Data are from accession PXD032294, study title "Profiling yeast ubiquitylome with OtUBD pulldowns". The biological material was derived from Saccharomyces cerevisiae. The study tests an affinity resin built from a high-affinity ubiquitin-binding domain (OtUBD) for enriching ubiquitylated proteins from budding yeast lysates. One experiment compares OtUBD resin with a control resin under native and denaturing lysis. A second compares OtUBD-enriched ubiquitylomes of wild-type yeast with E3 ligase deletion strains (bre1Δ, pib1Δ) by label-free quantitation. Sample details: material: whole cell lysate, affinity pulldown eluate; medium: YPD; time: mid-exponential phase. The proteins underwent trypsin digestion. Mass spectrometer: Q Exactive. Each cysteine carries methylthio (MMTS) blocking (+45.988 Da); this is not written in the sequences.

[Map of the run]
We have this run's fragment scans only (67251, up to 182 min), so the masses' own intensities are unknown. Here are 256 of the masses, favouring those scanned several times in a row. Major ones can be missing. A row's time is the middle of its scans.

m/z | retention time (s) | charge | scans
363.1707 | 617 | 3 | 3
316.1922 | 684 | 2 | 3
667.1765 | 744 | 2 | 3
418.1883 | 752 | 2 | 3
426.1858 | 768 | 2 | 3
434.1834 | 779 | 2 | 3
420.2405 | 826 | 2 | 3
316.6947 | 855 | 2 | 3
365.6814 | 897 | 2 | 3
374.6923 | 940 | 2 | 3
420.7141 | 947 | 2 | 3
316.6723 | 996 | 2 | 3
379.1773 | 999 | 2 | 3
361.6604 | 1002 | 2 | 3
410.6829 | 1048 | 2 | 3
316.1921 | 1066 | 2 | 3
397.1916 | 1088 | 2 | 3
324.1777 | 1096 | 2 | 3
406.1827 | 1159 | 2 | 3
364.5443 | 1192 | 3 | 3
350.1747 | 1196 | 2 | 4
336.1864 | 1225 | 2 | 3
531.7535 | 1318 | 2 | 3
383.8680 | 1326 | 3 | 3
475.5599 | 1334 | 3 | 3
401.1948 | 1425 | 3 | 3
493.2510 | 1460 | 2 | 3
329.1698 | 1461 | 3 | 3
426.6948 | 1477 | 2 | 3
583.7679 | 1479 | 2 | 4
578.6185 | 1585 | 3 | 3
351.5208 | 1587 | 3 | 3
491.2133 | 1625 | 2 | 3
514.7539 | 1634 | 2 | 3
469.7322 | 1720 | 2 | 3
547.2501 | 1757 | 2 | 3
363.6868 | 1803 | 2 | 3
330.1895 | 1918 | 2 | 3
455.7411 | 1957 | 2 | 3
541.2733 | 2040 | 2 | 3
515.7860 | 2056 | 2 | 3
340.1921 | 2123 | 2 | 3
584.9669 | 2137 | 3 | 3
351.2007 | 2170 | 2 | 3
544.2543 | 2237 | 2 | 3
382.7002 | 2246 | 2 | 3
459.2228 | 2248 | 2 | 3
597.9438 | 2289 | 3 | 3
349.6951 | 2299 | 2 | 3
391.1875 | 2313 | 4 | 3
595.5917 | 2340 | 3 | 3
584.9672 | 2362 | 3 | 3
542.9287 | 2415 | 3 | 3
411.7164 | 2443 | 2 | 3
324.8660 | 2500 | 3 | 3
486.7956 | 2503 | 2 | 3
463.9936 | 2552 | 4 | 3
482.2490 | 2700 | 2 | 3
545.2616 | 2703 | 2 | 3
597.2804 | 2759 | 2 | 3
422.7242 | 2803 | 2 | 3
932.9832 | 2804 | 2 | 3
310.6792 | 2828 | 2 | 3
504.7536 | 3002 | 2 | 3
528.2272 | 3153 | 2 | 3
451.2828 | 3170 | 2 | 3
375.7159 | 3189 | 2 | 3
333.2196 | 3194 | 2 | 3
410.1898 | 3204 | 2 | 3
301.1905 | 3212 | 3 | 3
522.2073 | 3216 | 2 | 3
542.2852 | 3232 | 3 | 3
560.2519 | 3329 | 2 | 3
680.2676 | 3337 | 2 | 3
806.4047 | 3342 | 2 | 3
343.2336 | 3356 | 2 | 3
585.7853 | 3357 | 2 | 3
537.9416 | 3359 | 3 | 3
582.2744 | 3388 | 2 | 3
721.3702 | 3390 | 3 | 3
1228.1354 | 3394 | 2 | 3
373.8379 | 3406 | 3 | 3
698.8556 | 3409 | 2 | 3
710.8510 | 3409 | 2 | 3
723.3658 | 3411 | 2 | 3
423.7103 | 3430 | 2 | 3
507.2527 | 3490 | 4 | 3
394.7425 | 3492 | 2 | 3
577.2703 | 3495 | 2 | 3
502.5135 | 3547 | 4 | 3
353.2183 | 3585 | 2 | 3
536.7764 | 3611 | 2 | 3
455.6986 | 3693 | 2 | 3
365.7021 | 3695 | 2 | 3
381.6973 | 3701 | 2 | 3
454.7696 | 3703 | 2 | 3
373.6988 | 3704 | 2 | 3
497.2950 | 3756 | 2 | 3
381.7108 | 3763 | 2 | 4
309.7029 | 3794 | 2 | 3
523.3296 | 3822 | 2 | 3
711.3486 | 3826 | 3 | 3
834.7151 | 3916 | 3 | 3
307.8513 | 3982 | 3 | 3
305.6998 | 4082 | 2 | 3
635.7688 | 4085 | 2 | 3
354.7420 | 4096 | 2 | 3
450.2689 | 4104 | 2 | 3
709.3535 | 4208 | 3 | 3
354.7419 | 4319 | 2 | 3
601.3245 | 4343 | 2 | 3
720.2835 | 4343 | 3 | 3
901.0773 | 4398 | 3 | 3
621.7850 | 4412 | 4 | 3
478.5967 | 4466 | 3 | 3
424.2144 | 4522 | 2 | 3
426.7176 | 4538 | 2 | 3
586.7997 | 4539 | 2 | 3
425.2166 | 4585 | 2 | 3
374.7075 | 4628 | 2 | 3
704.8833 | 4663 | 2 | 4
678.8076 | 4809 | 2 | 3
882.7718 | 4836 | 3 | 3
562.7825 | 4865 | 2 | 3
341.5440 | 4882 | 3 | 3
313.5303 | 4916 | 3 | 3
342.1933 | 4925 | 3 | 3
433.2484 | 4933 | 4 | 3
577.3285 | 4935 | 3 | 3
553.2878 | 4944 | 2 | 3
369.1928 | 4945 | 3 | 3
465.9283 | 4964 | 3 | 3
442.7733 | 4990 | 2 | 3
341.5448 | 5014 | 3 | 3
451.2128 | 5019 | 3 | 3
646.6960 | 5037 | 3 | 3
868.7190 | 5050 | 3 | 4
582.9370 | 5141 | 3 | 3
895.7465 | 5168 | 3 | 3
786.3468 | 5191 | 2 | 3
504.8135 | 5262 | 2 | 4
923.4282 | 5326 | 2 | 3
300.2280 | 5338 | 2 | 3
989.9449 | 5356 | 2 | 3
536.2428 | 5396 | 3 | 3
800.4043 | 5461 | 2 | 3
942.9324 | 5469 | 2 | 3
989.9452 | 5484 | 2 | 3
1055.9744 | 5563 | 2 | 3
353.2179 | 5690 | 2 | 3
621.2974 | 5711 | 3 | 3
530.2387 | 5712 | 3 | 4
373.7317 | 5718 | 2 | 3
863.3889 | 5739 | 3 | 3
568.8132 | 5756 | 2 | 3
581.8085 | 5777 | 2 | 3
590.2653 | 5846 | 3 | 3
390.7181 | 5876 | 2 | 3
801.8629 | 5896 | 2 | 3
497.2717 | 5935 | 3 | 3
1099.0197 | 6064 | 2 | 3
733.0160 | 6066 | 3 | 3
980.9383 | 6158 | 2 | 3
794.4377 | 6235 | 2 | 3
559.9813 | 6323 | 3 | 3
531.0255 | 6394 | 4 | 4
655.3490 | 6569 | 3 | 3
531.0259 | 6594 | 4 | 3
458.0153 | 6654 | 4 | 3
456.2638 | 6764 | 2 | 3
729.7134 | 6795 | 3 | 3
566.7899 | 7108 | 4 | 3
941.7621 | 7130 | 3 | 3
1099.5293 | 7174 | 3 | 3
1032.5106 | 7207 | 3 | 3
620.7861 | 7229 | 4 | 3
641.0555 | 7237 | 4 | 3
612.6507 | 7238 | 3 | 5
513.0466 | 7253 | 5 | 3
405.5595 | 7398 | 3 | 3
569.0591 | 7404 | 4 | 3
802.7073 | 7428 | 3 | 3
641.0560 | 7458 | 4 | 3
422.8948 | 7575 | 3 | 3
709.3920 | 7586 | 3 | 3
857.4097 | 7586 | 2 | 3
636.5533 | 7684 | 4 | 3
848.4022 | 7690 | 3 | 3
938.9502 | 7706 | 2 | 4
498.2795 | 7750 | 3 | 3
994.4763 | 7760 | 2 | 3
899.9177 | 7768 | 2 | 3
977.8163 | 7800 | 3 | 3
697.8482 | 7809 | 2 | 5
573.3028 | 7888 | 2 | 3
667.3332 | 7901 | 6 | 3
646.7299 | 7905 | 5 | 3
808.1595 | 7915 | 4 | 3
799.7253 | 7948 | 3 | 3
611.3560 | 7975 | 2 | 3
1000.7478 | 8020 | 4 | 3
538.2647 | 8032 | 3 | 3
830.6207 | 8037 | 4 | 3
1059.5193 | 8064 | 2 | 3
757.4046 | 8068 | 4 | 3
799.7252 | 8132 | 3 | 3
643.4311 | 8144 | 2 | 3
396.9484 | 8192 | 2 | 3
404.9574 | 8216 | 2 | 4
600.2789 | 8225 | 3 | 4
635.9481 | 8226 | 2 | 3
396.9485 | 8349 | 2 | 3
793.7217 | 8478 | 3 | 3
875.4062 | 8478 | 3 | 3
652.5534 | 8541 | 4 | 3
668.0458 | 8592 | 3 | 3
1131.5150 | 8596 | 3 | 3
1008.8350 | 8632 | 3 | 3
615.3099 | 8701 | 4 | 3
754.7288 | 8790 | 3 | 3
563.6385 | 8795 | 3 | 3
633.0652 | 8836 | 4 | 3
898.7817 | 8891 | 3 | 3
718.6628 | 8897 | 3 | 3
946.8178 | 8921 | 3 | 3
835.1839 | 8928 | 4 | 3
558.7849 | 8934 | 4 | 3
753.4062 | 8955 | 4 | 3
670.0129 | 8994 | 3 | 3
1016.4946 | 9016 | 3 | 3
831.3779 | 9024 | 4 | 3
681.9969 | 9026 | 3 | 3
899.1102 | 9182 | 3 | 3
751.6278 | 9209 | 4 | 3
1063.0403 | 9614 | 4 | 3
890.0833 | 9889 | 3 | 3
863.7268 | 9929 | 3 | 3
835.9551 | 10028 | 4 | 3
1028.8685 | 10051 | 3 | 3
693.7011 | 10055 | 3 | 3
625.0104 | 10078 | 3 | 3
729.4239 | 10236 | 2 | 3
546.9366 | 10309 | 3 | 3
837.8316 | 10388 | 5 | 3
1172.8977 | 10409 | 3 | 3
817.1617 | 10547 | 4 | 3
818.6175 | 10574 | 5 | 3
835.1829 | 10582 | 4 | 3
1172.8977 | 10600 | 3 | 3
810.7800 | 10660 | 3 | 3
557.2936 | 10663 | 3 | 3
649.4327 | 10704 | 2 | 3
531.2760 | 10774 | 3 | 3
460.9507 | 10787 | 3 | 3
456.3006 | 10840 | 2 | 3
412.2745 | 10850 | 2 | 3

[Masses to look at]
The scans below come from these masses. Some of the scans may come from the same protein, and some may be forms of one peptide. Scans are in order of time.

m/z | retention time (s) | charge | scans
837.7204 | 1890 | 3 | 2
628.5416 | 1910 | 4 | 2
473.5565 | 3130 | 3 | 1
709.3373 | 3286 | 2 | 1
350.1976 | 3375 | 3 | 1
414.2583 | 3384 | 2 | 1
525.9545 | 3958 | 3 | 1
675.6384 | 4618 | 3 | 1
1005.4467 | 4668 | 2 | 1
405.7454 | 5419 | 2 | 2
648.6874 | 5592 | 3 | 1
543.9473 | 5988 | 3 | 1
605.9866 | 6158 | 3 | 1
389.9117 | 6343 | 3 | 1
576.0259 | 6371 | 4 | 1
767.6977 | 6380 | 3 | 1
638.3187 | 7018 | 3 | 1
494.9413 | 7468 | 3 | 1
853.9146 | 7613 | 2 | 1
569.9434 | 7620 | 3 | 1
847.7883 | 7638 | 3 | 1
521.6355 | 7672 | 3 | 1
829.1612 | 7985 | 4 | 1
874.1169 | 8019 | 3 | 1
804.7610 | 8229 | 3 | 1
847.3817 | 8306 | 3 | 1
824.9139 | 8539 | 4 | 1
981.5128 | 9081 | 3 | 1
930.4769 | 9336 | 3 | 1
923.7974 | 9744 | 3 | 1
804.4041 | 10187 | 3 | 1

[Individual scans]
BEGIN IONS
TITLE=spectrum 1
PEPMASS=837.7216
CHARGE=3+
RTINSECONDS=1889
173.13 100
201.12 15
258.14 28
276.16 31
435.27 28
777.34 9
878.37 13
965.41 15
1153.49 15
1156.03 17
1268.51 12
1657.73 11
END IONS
First choice: SLSTPQREESKDSTSTGNQSN(+0.98)EK
Estimated confidence: 80%
Lower-ranked matches: SLSTPQREESKDSTSTGN(+0.98)QSNEK (5%)
Source protein: Arrestin-related trafficking adapter 3 (ALY2, P47029)
Explained peaks, assuming the first:
- a2, 173.13
- y2, 276.16
- y2-H2O, 258.14
- y21++, 1156.03
- b2, 201.12
- y9, 965.41
- y11, 1153.49
- y8, 878.37
- y12, 1268.51
- y7, 777.34

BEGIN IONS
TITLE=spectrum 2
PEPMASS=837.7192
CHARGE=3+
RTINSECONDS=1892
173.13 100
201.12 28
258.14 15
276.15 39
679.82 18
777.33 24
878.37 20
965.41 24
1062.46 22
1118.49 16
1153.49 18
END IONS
First choice: SLSTPQREESKDSTSTGNQSN(+0.98)EK
Estimated confidence: 90%
Source protein: Arrestin-related trafficking adapter 3 (ALY2, P47029)
Explained peaks:
- a2, 173.13
- y2, 276.15
- b2, 201.12
- y7, 777.33
- y9, 965.41
- y8, 878.37
- y11, 1153.49
- b12++, 679.82
- b21++, 1118.49
- y2-H2O, 258.14

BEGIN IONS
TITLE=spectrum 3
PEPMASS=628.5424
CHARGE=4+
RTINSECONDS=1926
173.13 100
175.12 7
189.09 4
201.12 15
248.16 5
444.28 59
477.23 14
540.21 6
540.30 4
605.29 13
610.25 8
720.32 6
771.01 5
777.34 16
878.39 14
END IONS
Same neutral mass as scan 2, in a different charge state. A modification may sit on another residue here, which would move the fragments between the two sites. Shared peaks include that scan's b2, y7 and y8.
First choice: SLSTPQREESKDSTSTGN(+0.98)QSNEK
Estimated confidence: 85%
Source protein: Arrestin-related trafficking adapter 3 (ALY2, P47029)
Explained peaks:
- a2, 173.13
- y7, 777.34
- b2, 201.12
- y4, 477.23
- y8, 878.39
- y5, 605.29
- y6, 720.32
- y21+++, 771.01
- int(ST), 189.09

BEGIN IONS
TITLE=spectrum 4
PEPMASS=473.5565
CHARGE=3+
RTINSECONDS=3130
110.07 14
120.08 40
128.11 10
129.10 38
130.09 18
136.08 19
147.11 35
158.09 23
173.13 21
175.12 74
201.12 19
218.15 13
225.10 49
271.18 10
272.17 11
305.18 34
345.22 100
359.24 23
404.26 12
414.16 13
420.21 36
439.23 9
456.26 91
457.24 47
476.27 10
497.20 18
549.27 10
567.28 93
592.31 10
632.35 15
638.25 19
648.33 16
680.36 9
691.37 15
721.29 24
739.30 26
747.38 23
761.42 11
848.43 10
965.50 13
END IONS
First choice: SHPSDNTIFN(+0.98)SAK
Estimated confidence: 99%
Source protein: Arrestin-related trafficking adapter 3 (ALY2, P47029)
Explained peaks:
- y5, 567.28
- b2, 225.10
- Imm-F, 120.08
- y1-H2O, 129.10
- y4, 420.21
- y1, 147.11
- y3, 305.18
- b7, 739.30
- b7-H2O, 721.29
- y2-NH3, 201.12
- b6, 638.25
- y1-NH3, 130.09
- Imm-H, 110.07
- int(PSDN), 414.16
- y2, 218.15
- y6, 680.36

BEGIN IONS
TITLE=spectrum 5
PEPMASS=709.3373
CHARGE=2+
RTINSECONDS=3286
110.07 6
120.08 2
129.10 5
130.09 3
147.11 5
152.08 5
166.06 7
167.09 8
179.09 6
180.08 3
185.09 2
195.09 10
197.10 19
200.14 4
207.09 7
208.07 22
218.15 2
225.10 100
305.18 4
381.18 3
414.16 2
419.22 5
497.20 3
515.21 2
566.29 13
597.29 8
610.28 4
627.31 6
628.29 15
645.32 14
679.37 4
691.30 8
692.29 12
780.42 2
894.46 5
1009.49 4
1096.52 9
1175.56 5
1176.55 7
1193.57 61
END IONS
Relative to scan 4, this peptide measures about 0.99 Da lighter. The peaks in common include that scan's b2, y1, y2 and y3. Moved by the same mass: that scan's y4 to 419.22, y5 to 566.29, y6 to 679.37.
First choice: SHPSDNTIFNSAK
Estimated confidence: 99%
Source protein: Arrestin-related trafficking adapter 3 (ALY2, P47029)
Explained peaks:
- b2, 225.10
- y11, 1193.57
- a2, 197.10
- int(PSDNTI), 628.29
- y5, 566.29
- y10, 1096.52
- y11++, 597.29
- y11-NH3, 1176.55
- b2-H2O, 207.09
- Imm-H, 110.07
- y1-H2O, 129.10
- y4, 419.22
- y11-H2O, 1175.56
- y1, 147.11
- y8, 894.46
- y6, 679.37
- y9, 1009.49
- y2-H2O, 200.14
- y3, 305.18
- y1-NH3, 130.09
- y2, 218.15
- int(PSDNT), 515.21
- y7, 780.42
- int(PSDN), 414.16
- int(PS), 185.09
- Imm-F, 120.08

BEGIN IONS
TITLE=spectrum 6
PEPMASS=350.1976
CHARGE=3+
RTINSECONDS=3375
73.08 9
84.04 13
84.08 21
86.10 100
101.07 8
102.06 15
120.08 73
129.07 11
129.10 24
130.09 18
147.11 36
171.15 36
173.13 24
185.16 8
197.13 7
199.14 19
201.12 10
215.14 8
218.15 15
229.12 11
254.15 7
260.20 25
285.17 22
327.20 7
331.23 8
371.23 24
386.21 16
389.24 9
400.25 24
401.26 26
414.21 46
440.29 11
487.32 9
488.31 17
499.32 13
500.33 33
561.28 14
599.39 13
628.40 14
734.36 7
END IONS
First choice: RQEFVEIK
Estimated confidence: 99%
Source protein: Arrestin-related trafficking adapter 3 (ALY2, P47029)
Explained peaks:
- Imm-L/I, 86.10
- Imm-F, 120.08
- b3, 414.21
- y1, 147.11
- y2, 260.20
- y1-H2O, 129.10
- y3-H2O, 371.23
- b2, 285.17
- Imm-K-NH3, 84.08
- y1-NH3, 130.09
- y4, 488.31
- a3, 386.21
- Imm-E, 102.06
- b4, 561.28
- Imm-E-H2O, 84.04
- int(VE), 229.12
- int(VE-CO), 201.12
- y3, 389.24
- Imm-Q, 101.07

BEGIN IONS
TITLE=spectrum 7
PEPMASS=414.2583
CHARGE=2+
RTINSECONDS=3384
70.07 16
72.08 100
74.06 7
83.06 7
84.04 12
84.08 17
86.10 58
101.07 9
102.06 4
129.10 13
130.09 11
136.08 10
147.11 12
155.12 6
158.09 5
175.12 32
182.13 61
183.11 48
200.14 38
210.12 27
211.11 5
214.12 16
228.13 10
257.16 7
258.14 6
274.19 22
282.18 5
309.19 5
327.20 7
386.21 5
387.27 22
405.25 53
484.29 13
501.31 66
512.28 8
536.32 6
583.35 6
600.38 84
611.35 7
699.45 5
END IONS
First choice: QVVNIVR
Estimated confidence: 99%
Source protein: Arrestin-related trafficking adapter 3 (ALY2, P47029)
Explained peaks:
- Imm-V, 72.08
- y5, 600.38
- y4, 501.31
- Imm-L/I, 86.10
- precursor-H2O++, 405.25
- a2, 200.14
- y1, 175.12
- b2-H2O, 210.12
- y2, 274.19
- y3, 387.27
- int(VN), 214.12
- y4-NH3, 484.29
- Imm-Q-NH3, 84.04
- b2, 228.13
- a1, 101.07
- b3, 327.20
- y2-NH3, 257.16
- y5-NH3, 583.35
- b5-H2O, 536.32
- b3-H2O, 309.19
- b2-NH3, 211.11
- y6, 699.45
- y1-NH3, 158.09

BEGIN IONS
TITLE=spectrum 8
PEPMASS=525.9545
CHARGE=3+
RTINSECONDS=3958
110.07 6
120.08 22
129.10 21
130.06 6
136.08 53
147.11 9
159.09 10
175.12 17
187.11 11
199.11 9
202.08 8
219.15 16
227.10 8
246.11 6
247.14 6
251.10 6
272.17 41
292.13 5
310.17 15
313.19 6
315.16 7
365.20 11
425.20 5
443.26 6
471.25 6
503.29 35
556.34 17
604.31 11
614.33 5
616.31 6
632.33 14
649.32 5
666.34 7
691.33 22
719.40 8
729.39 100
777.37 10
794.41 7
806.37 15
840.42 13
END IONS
First choice: LKSNIYQPESLQR
Estimated confidence: 99%
Source protein: Arrestin-related trafficking adapter 3 (ALY2, P47029)
Explained peaks:
- y6, 729.39
- Imm-Y, 136.08
- y4, 503.29
- b5, 556.34
- y1, 175.12
- y5, 632.33
- y7-NH3, 840.42
- y6++, 365.20
- int(PE-CO), 199.11
- int(PE), 227.10
- b6, 719.40
- int(SN), 202.08
- int(SNI), 315.16
- b4, 443.26
- int(YQ), 292.13
- y5-H2O, 614.33

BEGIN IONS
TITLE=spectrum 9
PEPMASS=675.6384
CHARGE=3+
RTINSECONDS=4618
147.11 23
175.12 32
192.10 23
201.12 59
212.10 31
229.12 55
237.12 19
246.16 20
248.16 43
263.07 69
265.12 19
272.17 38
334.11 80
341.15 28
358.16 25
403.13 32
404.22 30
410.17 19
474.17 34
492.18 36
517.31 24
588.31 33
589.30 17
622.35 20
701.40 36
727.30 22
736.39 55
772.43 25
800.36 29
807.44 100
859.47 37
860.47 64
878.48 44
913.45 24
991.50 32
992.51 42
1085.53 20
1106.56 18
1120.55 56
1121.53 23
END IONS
First choice: M(+15.99)DASAPNESNNAANNFLTK
Estimated confidence: 99%
Source protein: Arrestin-related trafficking adapter 3 (ALY2, P47029)
Explained peaks:
- y7, 807.44
- b3, 334.11
- b2, 263.07
- y8-H2O, 860.47
- y6, 736.39
- y8, 878.48
- y2, 248.16
- y9, 992.51
- b5, 492.18
- b5-H2O, 474.17
- b4-H2O, 403.13
- int(PN), 212.10
- y7++, 404.22
- int(PNE), 341.15
- y1, 147.11
- y5, 622.35
- y10, 1106.56

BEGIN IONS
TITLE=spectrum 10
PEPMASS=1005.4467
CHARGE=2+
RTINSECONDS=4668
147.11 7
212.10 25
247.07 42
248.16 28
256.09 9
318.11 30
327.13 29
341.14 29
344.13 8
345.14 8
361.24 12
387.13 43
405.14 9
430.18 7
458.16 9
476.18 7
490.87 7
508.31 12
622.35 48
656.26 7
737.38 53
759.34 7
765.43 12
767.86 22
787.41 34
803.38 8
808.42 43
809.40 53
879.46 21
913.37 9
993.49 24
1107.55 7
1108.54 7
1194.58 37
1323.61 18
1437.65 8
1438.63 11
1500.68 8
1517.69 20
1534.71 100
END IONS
Compared with scan 9, the neutral mass is about 15.01 Da lighter. Shared peaks include that scan's y1, y2 and y5.
First choice: MDASAPNESNNAAN(+0.98)NFLTK
Estimated confidence: 90%
Lower-ranked matches: MDASAPNESNNAANN(+0.98)FLTK (5%)
Source protein: Arrestin-related trafficking adapter 3 (ALY2, P47029)
Explained peaks, assuming the first:
- y14, 1534.71
- y6, 737.38
- y5, 622.35
- b4-H2O, 387.13
- y7, 808.42
- b2, 247.07
- y11, 1194.58
- b3, 318.11
- int(PNE), 341.14
- y2, 248.16
- int(PN), 212.10
- y9, 993.49
- y14++, 767.86
- y8, 879.46
- y14-NH3, 1517.69
- y12, 1323.61
- y4, 508.31
- y3, 361.24
- b4, 405.14
- y13, 1437.65
- int(DASA), 345.14
- y15++, 803.38
- y14-NH3++, 759.34
- y10, 1107.55
- b5, 476.18
- y1, 147.11
- int(PNESNN), 656.26

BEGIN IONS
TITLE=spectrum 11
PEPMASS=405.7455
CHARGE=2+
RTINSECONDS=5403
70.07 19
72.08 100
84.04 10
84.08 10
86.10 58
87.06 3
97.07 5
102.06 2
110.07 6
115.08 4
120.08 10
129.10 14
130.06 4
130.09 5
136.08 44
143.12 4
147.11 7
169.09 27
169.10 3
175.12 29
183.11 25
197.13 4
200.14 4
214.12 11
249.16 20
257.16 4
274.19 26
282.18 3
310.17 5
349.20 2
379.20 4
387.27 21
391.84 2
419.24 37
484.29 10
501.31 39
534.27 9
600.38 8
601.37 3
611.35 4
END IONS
Against scan 7, this peptide measures about 17.03 Da lighter. Recurring here: that scan's y1, y2, y3, y4 and y5. Moved by the same mass: that scan's b3 to 310.17.
First choice: (-17.03)-QVVNIVR
Estimated confidence: 99%
Source protein: Arrestin-related trafficking adapter 3 (ALY2, P47029)
Explained peaks:
- Imm-V, 72.08
- Imm-L/I, 86.10
- y4, 501.31
- y1, 175.12
- y2, 274.19
- a2, 183.11
- y3, 387.27
- int(VN), 214.12
- y4-NH3, 484.29
- a1, 84.04
- y5, 600.38
- b3, 310.17
- y2-NH3, 257.16
- a3, 282.18
- Imm-N, 87.06

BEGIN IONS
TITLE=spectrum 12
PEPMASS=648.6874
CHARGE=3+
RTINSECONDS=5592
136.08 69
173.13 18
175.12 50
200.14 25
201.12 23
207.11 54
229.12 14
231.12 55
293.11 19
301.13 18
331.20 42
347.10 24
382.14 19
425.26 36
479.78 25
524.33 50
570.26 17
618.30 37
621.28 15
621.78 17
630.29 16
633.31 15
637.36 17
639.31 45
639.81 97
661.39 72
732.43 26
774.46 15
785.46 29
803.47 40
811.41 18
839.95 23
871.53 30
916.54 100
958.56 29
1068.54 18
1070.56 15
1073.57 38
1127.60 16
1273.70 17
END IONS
First choice: KHYEISIDSPIHVLHR
Estimated confidence: 99%
Source protein: Arrestin-related trafficking adapter 3 (ALY2, P47029)
Explained peaks:
- y5, 661.39
- Imm-Y, 136.08
- y1, 175.12
- y4, 524.33
- y5++, 331.20
- y9, 1073.57
- y3, 425.26
- y7, 871.53
- y8, 958.56
- y8++, 479.78
- y14++, 839.95
- y11++, 637.36
- y11, 1273.70

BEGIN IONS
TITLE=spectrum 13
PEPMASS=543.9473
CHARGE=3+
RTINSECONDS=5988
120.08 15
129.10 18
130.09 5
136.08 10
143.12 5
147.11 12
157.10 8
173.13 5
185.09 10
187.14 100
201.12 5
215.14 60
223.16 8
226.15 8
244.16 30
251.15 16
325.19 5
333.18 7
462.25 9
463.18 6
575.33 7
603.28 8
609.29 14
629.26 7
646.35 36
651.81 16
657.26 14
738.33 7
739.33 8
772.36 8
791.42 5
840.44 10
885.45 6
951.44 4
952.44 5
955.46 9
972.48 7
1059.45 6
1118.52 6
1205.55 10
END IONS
First choice: TLLPSYDGHPASFPK
Estimated confidence: 99%
Source protein: Arrestin-related trafficking adapter 3 (ALY2, P47029)
Explained peaks:
- a2, 187.14
- b2, 215.14
- y6, 646.35
- y2, 244.16
- y1-H2O, 129.10
- y12++, 651.81
- Imm-F, 120.08
- int(PSYDGH), 657.26
- y1, 147.11
- y8, 840.44
- y11, 1205.55
- int(PS), 185.09
- Imm-Y, 136.08
- y9, 955.46
- y11++, 603.28
- int(PS-CO), 157.10
- y2-H2O, 226.15
- y10, 1118.52
- y1-NH3, 130.09

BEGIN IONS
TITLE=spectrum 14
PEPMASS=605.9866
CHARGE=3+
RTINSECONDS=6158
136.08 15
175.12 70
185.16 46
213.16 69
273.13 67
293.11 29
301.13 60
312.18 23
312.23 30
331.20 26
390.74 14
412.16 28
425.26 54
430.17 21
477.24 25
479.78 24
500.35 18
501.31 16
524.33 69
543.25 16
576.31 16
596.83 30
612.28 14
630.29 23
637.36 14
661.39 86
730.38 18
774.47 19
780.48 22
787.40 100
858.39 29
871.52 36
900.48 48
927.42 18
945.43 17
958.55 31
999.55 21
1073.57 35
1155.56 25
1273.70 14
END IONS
Compared with scan 12, this peptide measures about 128.10 Da lighter. The peaks in common include scan 12's y5, y5++, y7, y8, y8++, y9, y11 and y11++.
First choice: HYEISIDSPIHVLHR
Estimated confidence: 99%
Source protein: Arrestin-related trafficking adapter 3 (ALY2, P47029)
Explained peaks:
- y5, 661.39
- y1, 175.12
- y4, 524.33
- int(VL), 213.16
- a2, 273.13
- b2, 301.13
- y3, 425.26
- int(VL-CO), 185.16
- y7, 871.52
- y9, 1073.57
- y8, 958.55
- int(YE), 293.11
- b7, 858.39
- b3-H2O, 412.16
- y5++, 331.20
- b10, 1155.56
- y8++, 479.78
- y2, 312.18
- b5, 630.29
- b3, 430.17
- y6, 774.47
- b8-H2O, 927.42
- b8, 945.43
- b4, 543.25
- Imm-Y, 136.08
- y11, 1273.70
- b5-H2O, 612.28
- y11++, 637.36

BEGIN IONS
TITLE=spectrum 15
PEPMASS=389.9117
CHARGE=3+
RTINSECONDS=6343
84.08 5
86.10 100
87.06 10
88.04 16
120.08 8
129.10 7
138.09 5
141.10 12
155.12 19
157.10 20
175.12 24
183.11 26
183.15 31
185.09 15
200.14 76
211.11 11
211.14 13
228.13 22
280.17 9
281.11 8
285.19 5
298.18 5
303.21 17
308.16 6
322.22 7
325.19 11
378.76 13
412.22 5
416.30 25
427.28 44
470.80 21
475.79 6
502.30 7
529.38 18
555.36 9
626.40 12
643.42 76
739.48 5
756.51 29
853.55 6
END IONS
First choice: NLSPINLLKR
Estimated confidence: 99%
Source protein: Arrestin-related trafficking adapter 3 (ALY2, P47029)
Explained peaks:
- Imm-L/I, 86.10
- y5, 643.42
- a2, 200.14
- y7++, 427.28
- int(PI-CO), 183.15
- y6, 756.51
- y3, 416.30
- y1, 175.12
- b2, 228.13
- y8++, 470.80
- int(SP-CO), 157.10
- y4, 529.38
- y2, 303.21
- int(SP), 185.09
- int(PI), 211.14
- y6++, 378.76
- y5-NH3, 626.40
- b2-NH3, 211.11
- int(PIN), 325.19
- a1, 87.06
- int(LSP-H2O), 280.17
- y5++, 322.22
- y7, 853.55
- int(LSP), 298.18
- b4, 412.22
- Imm-K-NH3, 84.08
- y6-NH3, 739.48
- y7+++, 285.19

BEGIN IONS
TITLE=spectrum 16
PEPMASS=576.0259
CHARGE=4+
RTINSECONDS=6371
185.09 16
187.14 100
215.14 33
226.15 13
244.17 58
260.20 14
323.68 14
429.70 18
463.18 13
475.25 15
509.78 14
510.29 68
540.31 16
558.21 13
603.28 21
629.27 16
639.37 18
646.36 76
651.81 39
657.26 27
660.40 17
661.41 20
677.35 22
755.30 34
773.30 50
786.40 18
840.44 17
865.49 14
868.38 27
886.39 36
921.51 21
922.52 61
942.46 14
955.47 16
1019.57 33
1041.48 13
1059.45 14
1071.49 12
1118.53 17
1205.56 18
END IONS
Against scan 13, the neutral mass is about 671.25 Da heavier. Shared peaks include scan 13's y2, y6, y8, y9, y10, y11, y11++ and y12++. Shifted by that mass: scan 13's b2 to 886.39 (b8 here).
First choice: LCSHANTLLPSYDGHPASFPK
Estimated confidence: 99%
Source protein: Arrestin-related trafficking adapter 3 (ALY2, P47029)
Explained peaks:
- int(TL-CO), 187.14
- y6, 646.36
- y2, 244.17
- b7, 773.30
- y12++, 651.81
- b8, 886.39
- b7-H2O, 755.30
- int(TL), 215.14
- b8-H2O, 868.38
- int(PSYDGH), 657.26
- y11++, 603.28
- y11, 1205.56
- y8, 840.44
- y10, 1118.53
- y9, 955.47
- int(PS), 185.09
- y6++, 323.68
- y2-H2O, 226.15
- b5, 558.21
- int(PSYD), 463.18

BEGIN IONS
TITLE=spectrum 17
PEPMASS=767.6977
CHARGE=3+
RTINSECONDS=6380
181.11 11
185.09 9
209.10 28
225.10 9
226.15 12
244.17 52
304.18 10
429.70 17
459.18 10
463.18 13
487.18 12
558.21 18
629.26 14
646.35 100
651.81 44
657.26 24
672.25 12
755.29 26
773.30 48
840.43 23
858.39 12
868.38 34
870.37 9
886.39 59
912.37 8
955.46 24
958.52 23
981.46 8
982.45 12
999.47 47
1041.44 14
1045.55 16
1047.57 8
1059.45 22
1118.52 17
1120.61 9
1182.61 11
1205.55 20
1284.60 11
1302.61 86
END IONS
Same neutral mass as scan 16, at another charge and at about the same time. Recurring here: that scan's b8, y2, y6, y8, y9, y10, y11 and y12++.
First choice: LCSHANTLLPSYDGHPASFPK
Estimated confidence: 99%
Source protein: Arrestin-related trafficking adapter 3 (ALY2, P47029)
Explained peaks:
- y6, 646.35
- y12, 1302.61
- b8, 886.39
- y2, 244.17
- b7, 773.30
- b9, 999.47
- y12++, 651.81
- b8-H2O, 868.38
- int(HA), 209.10
- b7-H2O, 755.29
- int(PSYDGH), 657.26
- y9, 955.46
- y8, 840.43
- y11, 1205.55
- b5, 558.21
- y10, 1118.52
- int(PSYD), 463.18
- a8, 858.39
- b6, 672.25
- b9-NH3, 982.45
- b4, 487.18
- y2-H2O, 226.15
- int(HA-CO), 181.11
- y12-H2O, 1284.60
- a4, 459.18
- int(PS), 185.09
- int(SH), 225.10
- b9-H2O, 981.46

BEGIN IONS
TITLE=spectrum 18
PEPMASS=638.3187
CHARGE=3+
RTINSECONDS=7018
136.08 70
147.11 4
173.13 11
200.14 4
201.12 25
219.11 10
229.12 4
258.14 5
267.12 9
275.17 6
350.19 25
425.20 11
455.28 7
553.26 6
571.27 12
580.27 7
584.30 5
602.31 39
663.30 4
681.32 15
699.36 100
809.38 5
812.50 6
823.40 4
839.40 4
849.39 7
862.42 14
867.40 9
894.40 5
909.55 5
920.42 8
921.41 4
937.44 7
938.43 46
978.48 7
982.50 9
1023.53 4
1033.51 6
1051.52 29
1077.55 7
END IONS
First choice: DIVDHTWALYPPTEQK
Estimated confidence: 99%
Source protein: Arrestin-related trafficking adapter 3 (ALY2, P47029)
Explained peaks:
- y6, 699.36
- Imm-Y, 136.08
- b8, 938.43
- y5, 602.31
- b9, 1051.52
- y6++, 350.19
- a2, 201.12
- b6, 681.32
- y7, 862.42
- b4-H2O, 425.20
- b7, 867.40
- b8-H2O, 920.42
- b7-H2O, 849.39
- b5, 580.27
- int(PPTEQ), 553.26
- y2, 275.17
- b9-H2O, 1033.51
- y2-NH3, 258.14
- y5-H2O, 584.30
- b2, 229.12
- a7, 839.40
- y1, 147.11
- b6-H2O, 663.30

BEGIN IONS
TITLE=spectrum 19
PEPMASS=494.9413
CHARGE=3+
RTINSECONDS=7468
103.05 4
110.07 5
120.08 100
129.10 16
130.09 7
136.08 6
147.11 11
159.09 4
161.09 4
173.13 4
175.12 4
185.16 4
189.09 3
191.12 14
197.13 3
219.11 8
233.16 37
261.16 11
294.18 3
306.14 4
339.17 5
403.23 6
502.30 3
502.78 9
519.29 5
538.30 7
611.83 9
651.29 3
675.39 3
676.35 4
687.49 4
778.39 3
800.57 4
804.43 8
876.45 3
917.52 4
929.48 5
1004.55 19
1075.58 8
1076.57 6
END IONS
First choice: FLFASIERPGAFK
Estimated confidence: 99%
Source protein: Arrestin-related trafficking adapter 3 (ALY2, P47029)
Explained peaks:
- Imm-F, 120.08
- a2, 233.16
- y9, 1004.55
- y1-H2O, 129.10
- int(FA-CO), 191.12
- y1, 147.11
- b2, 261.16
- y11++, 611.83
- y9++, 502.78
- int(FA), 219.11
- y7, 804.43
- y10, 1075.58
- y10++, 538.30
- y1-NH3, 130.09
- y5, 519.29
- int(FAS), 306.14
- y8, 917.52
- y6, 675.39
- y2, 294.18

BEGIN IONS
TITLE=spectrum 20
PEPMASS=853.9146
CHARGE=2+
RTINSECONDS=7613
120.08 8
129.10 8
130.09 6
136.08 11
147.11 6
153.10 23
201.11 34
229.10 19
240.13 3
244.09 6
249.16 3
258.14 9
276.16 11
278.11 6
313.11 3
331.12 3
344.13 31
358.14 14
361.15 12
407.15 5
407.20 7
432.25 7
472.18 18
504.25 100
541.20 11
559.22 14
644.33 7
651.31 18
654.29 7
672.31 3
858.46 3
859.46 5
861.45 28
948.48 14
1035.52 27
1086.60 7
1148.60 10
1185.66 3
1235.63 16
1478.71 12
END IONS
First choice: PMDQSISSPLFPMEK
Estimated confidence: 90%
Source protein: Arrestin-related trafficking adapter 3 (ALY2, P47029)
Explained peaks:
- y4, 504.25
- a2, 201.11
- b3, 344.13
- y7, 861.45
- y9, 1035.52
- b2, 229.10
- b4, 472.18
- y5, 651.31
- y11, 1235.63
- y8, 948.48
- int(PME), 358.14
- b5, 559.22
- y13, 1478.71
- y2, 276.16
- b5-H2O, 541.20
- y10, 1148.60
- y2-H2O, 258.14
- y1-H2O, 129.10
- Imm-F, 120.08
- b6-H2O, 654.29
- y3, 407.20
- int(DQ), 244.09
- y1, 147.11
- y1-NH3, 130.09
- int(DQS-H2O), 313.11
- b6, 672.31
- int(DQS), 331.12

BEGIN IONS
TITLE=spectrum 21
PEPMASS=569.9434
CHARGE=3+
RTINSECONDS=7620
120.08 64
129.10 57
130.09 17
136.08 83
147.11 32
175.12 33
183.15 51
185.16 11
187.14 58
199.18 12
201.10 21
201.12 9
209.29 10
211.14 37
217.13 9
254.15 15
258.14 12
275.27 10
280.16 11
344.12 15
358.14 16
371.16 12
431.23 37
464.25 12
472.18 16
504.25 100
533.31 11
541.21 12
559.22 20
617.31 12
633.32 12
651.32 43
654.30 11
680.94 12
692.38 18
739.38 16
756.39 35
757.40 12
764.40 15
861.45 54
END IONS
First choice: PMDQSISSPLFPMEK via the M+1 peak
Estimated confidence: 99%
Source protein: Arrestin-related trafficking adapter 3 (ALY2, P47029)
Explained peaks:
- y4, 504.25
- Imm-F, 120.08
- y1-H2O, 129.10
- y7, 861.45
- int(PL-CO), 183.15
- y5, 651.32
- y7++, 431.23
- int(PL), 211.14
- y1, 147.11
- a2, 201.10
- b5, 559.22
- y1-NH3, 130.09
- b4, 472.18
- int(PME), 358.14
- y6, 764.40
- b3, 344.12
- y5-H2O, 633.32
- y2-H2O, 258.14
- b5-H2O, 541.21
- b6-H2O, 654.30
- int(SI), 201.12

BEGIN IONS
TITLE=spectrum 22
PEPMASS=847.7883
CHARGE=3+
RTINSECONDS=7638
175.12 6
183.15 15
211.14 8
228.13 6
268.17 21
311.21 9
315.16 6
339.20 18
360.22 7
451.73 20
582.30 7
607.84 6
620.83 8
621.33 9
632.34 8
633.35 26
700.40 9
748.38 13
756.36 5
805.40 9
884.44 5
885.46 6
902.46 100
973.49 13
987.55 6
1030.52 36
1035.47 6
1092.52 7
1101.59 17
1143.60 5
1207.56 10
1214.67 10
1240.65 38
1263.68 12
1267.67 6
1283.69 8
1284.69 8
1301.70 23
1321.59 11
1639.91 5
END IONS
First choice: KNSISGLSSLNLSPLGAPGN(+0.98)SSVNVK
Estimated confidence: 98%
Source protein: Arrestin-related trafficking adapter 3 (ALY2, P47029)
Explained peaks:
- y9, 902.46
- y13, 1240.65
- y11, 1030.52
- y6, 633.35
- b13, 1301.70
- int(PLG), 268.17
- y9++, 451.73
- int(PLGA), 339.20
- b11, 1101.59
- int(PL-CO), 183.15
- y10, 973.49
- y7, 748.38
- b12, 1214.67
- y8, 805.40
- y13++ iso1, 621.33
- b7, 700.40
- b13-H2O iso1, 1284.69
- y13++, 620.83
- int(PL), 211.14
- b13-H2O, 1283.69
- y3, 360.22
- int(NSI), 315.16
- int(LN), 228.13
- b12++, 607.84
- b10, 987.55
- y12, 1143.60
- y9-H2O, 884.44
- b17, 1639.91

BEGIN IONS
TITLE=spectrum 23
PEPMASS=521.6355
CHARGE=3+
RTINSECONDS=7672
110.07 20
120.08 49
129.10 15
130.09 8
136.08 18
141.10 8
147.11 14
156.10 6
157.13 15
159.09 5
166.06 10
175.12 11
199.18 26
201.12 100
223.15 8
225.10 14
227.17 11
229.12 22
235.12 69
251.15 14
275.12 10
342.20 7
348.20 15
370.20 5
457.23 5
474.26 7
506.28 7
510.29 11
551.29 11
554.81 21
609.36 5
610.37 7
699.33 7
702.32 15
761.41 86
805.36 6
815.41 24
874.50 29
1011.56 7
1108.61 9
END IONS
First choice: DILIPHLPSTSLTR
Estimated confidence: 99%
Source protein: Arrestin-related trafficking adapter 3 (ALY2, P47029)
Explained peaks:
- a2, 201.12
- y7, 761.41
- int(PH), 235.12
- y8, 874.50
- int(IL-CO), 199.18
- b2, 229.12
- y10++, 554.81
- Imm-H, 110.07
- int(IPH), 348.20
- int(HL), 251.15
- int(IL), 227.17
- y1, 175.12
- y10, 1108.61
- int(HL-CO), 223.15
- y9++, 506.28
- y9, 1011.56
- b3, 342.20

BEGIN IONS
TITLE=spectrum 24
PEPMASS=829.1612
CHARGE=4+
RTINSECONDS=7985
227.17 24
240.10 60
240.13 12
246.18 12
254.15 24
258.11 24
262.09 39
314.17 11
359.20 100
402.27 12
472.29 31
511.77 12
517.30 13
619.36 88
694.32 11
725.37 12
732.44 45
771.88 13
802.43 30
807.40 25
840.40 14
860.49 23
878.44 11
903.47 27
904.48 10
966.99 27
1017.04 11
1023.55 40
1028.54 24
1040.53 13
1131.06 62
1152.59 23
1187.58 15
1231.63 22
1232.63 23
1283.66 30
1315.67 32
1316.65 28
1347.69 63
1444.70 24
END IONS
First choice: NM(+15.99)GNLLQDPKN(+0.98)GDLVNKEYEYQIFIPSR via the M+1 peak
Estimated confidence: 60%
Lower-ranked matches: NM(+15.99)GN(+0.98)LLQDPKNGDLVNKEYEYQIFIPSR via the M+1 peak (15%); NM(+15.99)GNLLQDPKNGDLVN(+0.98)KEYEYQIFIPSR via the M+1 peak (10%)
Source protein: Arrestin-related trafficking adapter 3 (ALY2, P47029)
Explained peaks, assuming the first:
- y3, 359.20
- y5, 619.36
- y6, 732.44
- y8, 1023.55
- b2, 262.09
- y10, 1315.67
- y4, 472.29
- y11, 1444.70
- y7, 860.49
- y9, 1152.59

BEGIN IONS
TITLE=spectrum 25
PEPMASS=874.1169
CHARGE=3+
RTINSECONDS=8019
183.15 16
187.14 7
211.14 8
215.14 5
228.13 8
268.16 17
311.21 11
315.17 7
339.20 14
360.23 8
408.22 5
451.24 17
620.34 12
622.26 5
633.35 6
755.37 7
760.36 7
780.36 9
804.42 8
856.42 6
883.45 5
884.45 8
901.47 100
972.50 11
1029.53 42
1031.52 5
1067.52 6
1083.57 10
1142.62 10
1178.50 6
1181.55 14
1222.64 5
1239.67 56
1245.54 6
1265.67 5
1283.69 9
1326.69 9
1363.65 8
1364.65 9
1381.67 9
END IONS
First choice: KNSIS(+79.97)GLSSLNLSPLGAPGNSSVNVK
Estimated confidence: 45%
Lower-ranked matches: KNS(+79.97)ISGLSSLNLSPLGAPGNSSVNVK (30%); KNSISGLS(+79.97)SLNLSPLGAPGNSSVNVK (5%)
Source protein: Arrestin-related trafficking adapter 3 (ALY2, P47029)
Explained peaks, assuming the first:
- y9, 901.47
- y13, 1239.67
- y11, 1029.53
- y9++, 451.24
- int(PLG), 268.16
- int(PL-CO), 183.15
- int(PLGA), 339.20
- b11, 1181.55
- y13++, 620.34
- y10, 972.50
- y12, 1142.62
- b11-H3PO4, 1083.57
- b13-NH3, 1364.65
- b13-H3PO4, 1283.69
- b13, 1381.67
- y14, 1326.69
- b7, 780.36
- int(LN), 228.13
- y8, 804.42
- int(PL), 211.14
- y3, 360.23
- b13-H2O, 1363.65
- y9-NH3, 884.45
- int(NSI), 315.17
- y6, 633.35
- b10, 1067.52
- y13-NH3, 1222.64
- y9-H2O, 883.45

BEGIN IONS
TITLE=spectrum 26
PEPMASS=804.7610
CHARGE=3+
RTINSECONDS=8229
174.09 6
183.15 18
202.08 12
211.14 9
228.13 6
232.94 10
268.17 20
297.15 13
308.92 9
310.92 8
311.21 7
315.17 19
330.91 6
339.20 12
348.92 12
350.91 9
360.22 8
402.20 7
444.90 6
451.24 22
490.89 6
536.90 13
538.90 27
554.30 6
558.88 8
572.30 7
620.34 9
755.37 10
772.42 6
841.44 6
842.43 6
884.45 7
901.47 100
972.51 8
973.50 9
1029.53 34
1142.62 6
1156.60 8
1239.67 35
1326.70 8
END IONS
First choice: NSISGLSSLNLSPLGAPGNSSVNVK
Estimated confidence: 99%
Source protein: Arrestin-related trafficking adapter 3 (ALY2, P47029)
Explained peaks:
- y9, 901.47
- y13, 1239.67
- y11, 1029.53
- y9++, 451.24
- int(PLG), 268.17
- b3, 315.17
- int(PL-CO), 183.15
- b3-H2O, 297.15
- int(PLGA), 339.20
- b2, 202.08
- int(PL), 211.14
- y13++, 620.34
- y10, 972.51
- y3, 360.22
- y14, 1326.70
- b6, 572.30
- b4, 402.20
- y9-NH3, 884.45
- y12, 1142.62
- b9-H2O, 841.44
- b6-H2O, 554.30
- a2, 174.09
- int(LN), 228.13

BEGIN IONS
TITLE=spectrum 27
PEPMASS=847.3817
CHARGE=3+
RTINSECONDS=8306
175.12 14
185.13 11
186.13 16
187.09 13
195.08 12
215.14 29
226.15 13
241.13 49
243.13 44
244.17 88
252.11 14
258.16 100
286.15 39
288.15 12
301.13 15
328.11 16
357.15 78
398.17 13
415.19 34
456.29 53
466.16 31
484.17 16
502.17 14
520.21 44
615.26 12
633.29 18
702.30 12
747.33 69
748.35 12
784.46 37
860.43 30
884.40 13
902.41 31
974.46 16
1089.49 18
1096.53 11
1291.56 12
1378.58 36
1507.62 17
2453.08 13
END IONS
First choice: ETDSSISSILESSDDNINLYHNS
Estimated confidence: 90%
Source protein: Arrestin-related trafficking adapter 3 (ALY2, P47029)
Explained peaks:
- y3, 357.15
- y6, 747.33
- y4, 520.21
- y12, 1378.58
- b9-H2O, 902.41
- y7, 860.43
- y5, 633.29
- y9, 1089.49
- y13, 1507.62
- b3-H2O, 328.11
- y8, 974.46
- b5-H2O, 502.17
- int(SSI), 288.15
- y11, 1291.56
- b6-H2O, 615.26
- b7-H2O, 702.30

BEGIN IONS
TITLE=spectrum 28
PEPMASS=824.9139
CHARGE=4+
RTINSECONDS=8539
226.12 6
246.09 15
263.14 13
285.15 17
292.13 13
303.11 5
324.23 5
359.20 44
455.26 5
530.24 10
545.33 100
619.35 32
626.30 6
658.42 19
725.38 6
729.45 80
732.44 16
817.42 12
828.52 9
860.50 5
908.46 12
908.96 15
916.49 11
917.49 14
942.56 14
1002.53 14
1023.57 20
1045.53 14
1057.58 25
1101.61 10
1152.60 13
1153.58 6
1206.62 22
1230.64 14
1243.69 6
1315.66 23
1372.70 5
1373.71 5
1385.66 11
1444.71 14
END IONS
First choice: NMGNLLQDPKN(+0.98)GDLVNKEYEYQIFIPSR
Estimated confidence: 50%
Lower-ranked matches: NMGNLLQDPKNGDLVNKEYEYQIFIPSR via the M+1 peak (25%); NMGNLLQDPKNGDLVN(+0.98)KEYEYQIFIPSR (10%)
Source protein: Arrestin-related trafficking adapter 3 (ALY2, P47029)
Explained peaks, assuming the first:
- y3, 359.20
- y5, 619.35
- y10, 1315.66
- y8, 1023.57
- int(GNL), 285.15
- y6, 732.44
- b2, 246.09
- y11, 1444.71
- y9, 1152.60
- b5, 530.24
- b6-NH3, 626.30
- y7, 860.50
- y4-NH3, 455.26
- b3, 303.11

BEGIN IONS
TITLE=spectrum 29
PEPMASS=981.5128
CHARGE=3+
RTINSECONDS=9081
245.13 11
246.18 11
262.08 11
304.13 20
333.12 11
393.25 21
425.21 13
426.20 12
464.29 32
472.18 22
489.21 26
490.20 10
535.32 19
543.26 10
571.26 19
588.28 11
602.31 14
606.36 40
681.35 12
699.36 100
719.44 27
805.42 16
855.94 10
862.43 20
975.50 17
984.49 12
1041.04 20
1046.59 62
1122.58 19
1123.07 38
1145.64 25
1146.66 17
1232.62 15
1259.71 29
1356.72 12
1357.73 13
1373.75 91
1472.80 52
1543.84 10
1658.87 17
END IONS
Compared with scan 18, this peptide measures about 1029.58 Da heavier. The peaks in common include that scan's y5, y6 and y7.
First choice: RQEFVEIKDIVDHTWALYPPTEQK
Estimated confidence: 90%
Source protein: Arrestin-related trafficking adapter 3 (ALY2, P47029)
Explained peaks:
- y6, 699.36
- b18++ iso1, 1123.07
- b17++, 1041.04
- y7, 862.43
- b18++, 1122.58
- y8, 975.50
- b13++, 805.42
- y10, 1232.62
- y5, 602.31
- b11, 1357.73
- b16++, 984.49
- y6-H2O, 681.35
- b4-H2O, 543.26
- b14++, 855.94

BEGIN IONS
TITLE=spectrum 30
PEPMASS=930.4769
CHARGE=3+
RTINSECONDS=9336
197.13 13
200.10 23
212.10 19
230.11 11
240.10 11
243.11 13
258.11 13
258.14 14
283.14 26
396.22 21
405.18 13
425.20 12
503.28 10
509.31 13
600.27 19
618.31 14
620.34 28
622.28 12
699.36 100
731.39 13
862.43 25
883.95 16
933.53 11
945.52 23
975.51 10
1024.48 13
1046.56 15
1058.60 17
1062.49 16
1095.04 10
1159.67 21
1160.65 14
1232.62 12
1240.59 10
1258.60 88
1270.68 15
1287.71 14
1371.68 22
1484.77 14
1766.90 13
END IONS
First choice: QEFVEIKDIVDHTWALYPPTEQK via the M+3 peak
Estimated confidence: 90%
Source protein: Arrestin-related trafficking adapter 3 (ALY2, P47029)
Explained peaks:
- y6, 699.36
- y7, 862.43
- y2-NH3, 258.14
- b2, 258.11
- b3, 405.18
- y10, 1232.62
- int(PPTE), 425.20
- a2, 230.11
- b2-H2O, 240.10
- y8, 975.51

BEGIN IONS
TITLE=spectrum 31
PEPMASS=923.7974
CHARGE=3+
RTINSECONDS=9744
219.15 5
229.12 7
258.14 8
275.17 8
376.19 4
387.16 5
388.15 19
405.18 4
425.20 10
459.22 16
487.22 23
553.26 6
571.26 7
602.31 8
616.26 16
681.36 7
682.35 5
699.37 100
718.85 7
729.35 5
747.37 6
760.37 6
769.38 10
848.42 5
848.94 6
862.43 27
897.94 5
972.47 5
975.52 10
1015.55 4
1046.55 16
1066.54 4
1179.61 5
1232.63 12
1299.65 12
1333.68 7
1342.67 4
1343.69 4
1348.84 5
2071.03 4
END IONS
Relative to scan 29, this peptide measures about 173.15 Da lighter. Recurring here: that scan's y5, y6, y7, y8 and y10. Moved by the same mass, divided by the ion's charge: scan 29's b13++ to 718.85 (b12++ here), b14++ to 769.38 (b13++ here), b16++ to 897.94 (b15++ here).
First choice: (-17.03)-QEFVEIKDIVDHTWALYPPTEQK
Estimated confidence: 99%
Source protein: Arrestin-related trafficking adapter 3 (ALY2, P47029)
Explained peaks:
- y6, 699.37
- y7, 862.43
- b4, 487.22
- b3, 388.15
- y9, 1046.55
- a4, 459.22
- b5, 616.26
- y10, 1232.63
- b11, 1299.65
- y8, 975.52
- b13++, 769.38
- int(PPTE), 425.20
- y5, 602.31
- y2-NH3, 258.14
- y2, 275.17
- int(VE), 229.12
- y6-H2O, 681.36
- y11, 1333.68
- b12++, 718.85
- int(PPTEQ), 553.26
- b13-H2O++, 760.37
- b8, 972.47
- y6-NH3, 682.35
- b15++, 897.94
- b6, 729.35
- int(EFV), 376.19
- b17, 2071.03

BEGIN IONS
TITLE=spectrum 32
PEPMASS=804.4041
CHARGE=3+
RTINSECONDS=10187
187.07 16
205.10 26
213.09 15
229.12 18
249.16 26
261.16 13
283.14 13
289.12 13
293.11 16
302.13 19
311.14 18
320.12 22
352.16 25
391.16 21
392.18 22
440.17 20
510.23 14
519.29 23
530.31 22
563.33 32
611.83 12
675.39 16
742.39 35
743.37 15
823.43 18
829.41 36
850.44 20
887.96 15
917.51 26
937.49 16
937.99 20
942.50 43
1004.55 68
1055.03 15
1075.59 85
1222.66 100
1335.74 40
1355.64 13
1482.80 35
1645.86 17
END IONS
Compared with scan 19, this peptide measures about 928.39 Da heavier. Shared peaks include that scan's y5, y6, y8, y9, y10 and y11++.
First choice: ADFGFVEYFLFASIERPGAFK
Estimated confidence: 99%
Source protein: Arrestin-related trafficking adapter 3 (ALY2, P47029)
Explained peaks:
- y11, 1222.66
- y10, 1075.59
- y9, 1004.55
- y12, 1335.74
- y13, 1482.80
- y19+++, 742.39
- int(FG), 205.10
- y8, 917.51
- int(FGF), 352.16
- y5, 519.29
- int(DFG), 320.12
- int(VEY), 392.18
- b4, 391.16
- y16++ iso1, 937.99
- int(YF), 311.14
- y14++, 823.43
- int(VE), 229.12
- y14, 1645.86
- int(EY), 293.11
- y6, 675.39
- b2, 187.07
- y16++, 937.49
- y15++, 887.96
- int(FL), 261.16
- int(YF-CO), 283.14
- y11++, 611.83

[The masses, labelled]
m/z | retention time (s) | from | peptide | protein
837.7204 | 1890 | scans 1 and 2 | SLSTPQREESKDSTSTGNQSN(+0.98)EK | ALY2
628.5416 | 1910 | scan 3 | SLSTPQREESKDSTSTGN(+0.98)QSNEK | ALY2
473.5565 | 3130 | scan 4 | SHPSDNTIFN(+0.98)SAK | ALY2
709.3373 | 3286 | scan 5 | SHPSDNTIFNSAK | ALY2
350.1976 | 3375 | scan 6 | RQEFVEIK | ALY2
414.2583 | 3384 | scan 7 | QVVNIVR | ALY2
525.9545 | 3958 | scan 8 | LKSNIYQPESLQR | ALY2
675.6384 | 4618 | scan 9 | M(+15.99)DASAPNESNNAANNFLTK | ALY2
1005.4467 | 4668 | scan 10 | MDASAPNESNNAAN(+0.98)NFLTK (site uncertain) | ALY2
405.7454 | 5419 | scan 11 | (-17.03)-QVVNIVR | ALY2
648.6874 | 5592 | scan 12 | KHYEISIDSPIHVLHR | ALY2
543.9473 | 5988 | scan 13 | TLLPSYDGHPASFPK | ALY2
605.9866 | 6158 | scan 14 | HYEISIDSPIHVLHR | ALY2
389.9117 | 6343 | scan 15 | NLSPINLLKR | ALY2
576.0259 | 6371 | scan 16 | LCSHANTLLPSYDGHPASFPK | ALY2
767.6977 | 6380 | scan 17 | LCSHANTLLPSYDGHPASFPK | ALY2
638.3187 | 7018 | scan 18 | DIVDHTWALYPPTEQK | ALY2
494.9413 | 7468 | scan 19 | FLFASIERPGAFK | ALY2
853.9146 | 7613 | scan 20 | PMDQSISSPLFPMEK | ALY2
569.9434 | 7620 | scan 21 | PMDQSISSPLFPMEK via the M+1 peak | ALY2
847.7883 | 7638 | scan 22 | KNSISGLSSLNLSPLGAPGN(+0.98)SSVNVK | ALY2
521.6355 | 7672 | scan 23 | DILIPHLPSTSLTR | ALY2
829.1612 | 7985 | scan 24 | NM(+15.99)GNLLQDPKN(+0.98)GDLVNKEYEYQIFIPSR via the M+1 peak (uncertain) | ALY2
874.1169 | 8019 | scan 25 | KNSIS(+79.97)GLSSLNLSPLGAPGNSSVNVK (site uncertain) | ALY2
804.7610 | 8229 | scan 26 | NSISGLSSLNLSPLGAPGNSSVNVK | ALY2
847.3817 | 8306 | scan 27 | ETDSSISSILESSDDNINLYHNS | ALY2
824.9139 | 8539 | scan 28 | NMGNLLQDPKN(+0.98)GDLVNKEYEYQIFIPSR (uncertain) | ALY2
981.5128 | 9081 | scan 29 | RQEFVEIKDIVDHTWALYPPTEQK | ALY2
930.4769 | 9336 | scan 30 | QEFVEIKDIVDHTWALYPPTEQK via the M+3 peak | ALY2
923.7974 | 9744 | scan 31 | (-17.03)-QEFVEIKDIVDHTWALYPPTEQK | ALY2
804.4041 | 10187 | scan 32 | ADFGFVEYFLFASIERPGAFK | ALY2

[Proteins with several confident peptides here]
- Scans 1, 2, 3, 4, 5, 6, 7, 8, 9, 10, 11, 12, 13, 14, 15, 16, 17, 18, 19, 20, 21, 22, 23, 24, 25, 26, 27, 28, 29, 30, 31 and 32: 22 peptides of Arrestin-related trafficking adapter 3 (ALY2, P47029). These scans cover residues 2-16, 98-121, 126-144, 164-189, 211-220, 308-328, 335-341, 448-475, 512-571, 593-606, 617-642 and 774-796 of its 1046 residues.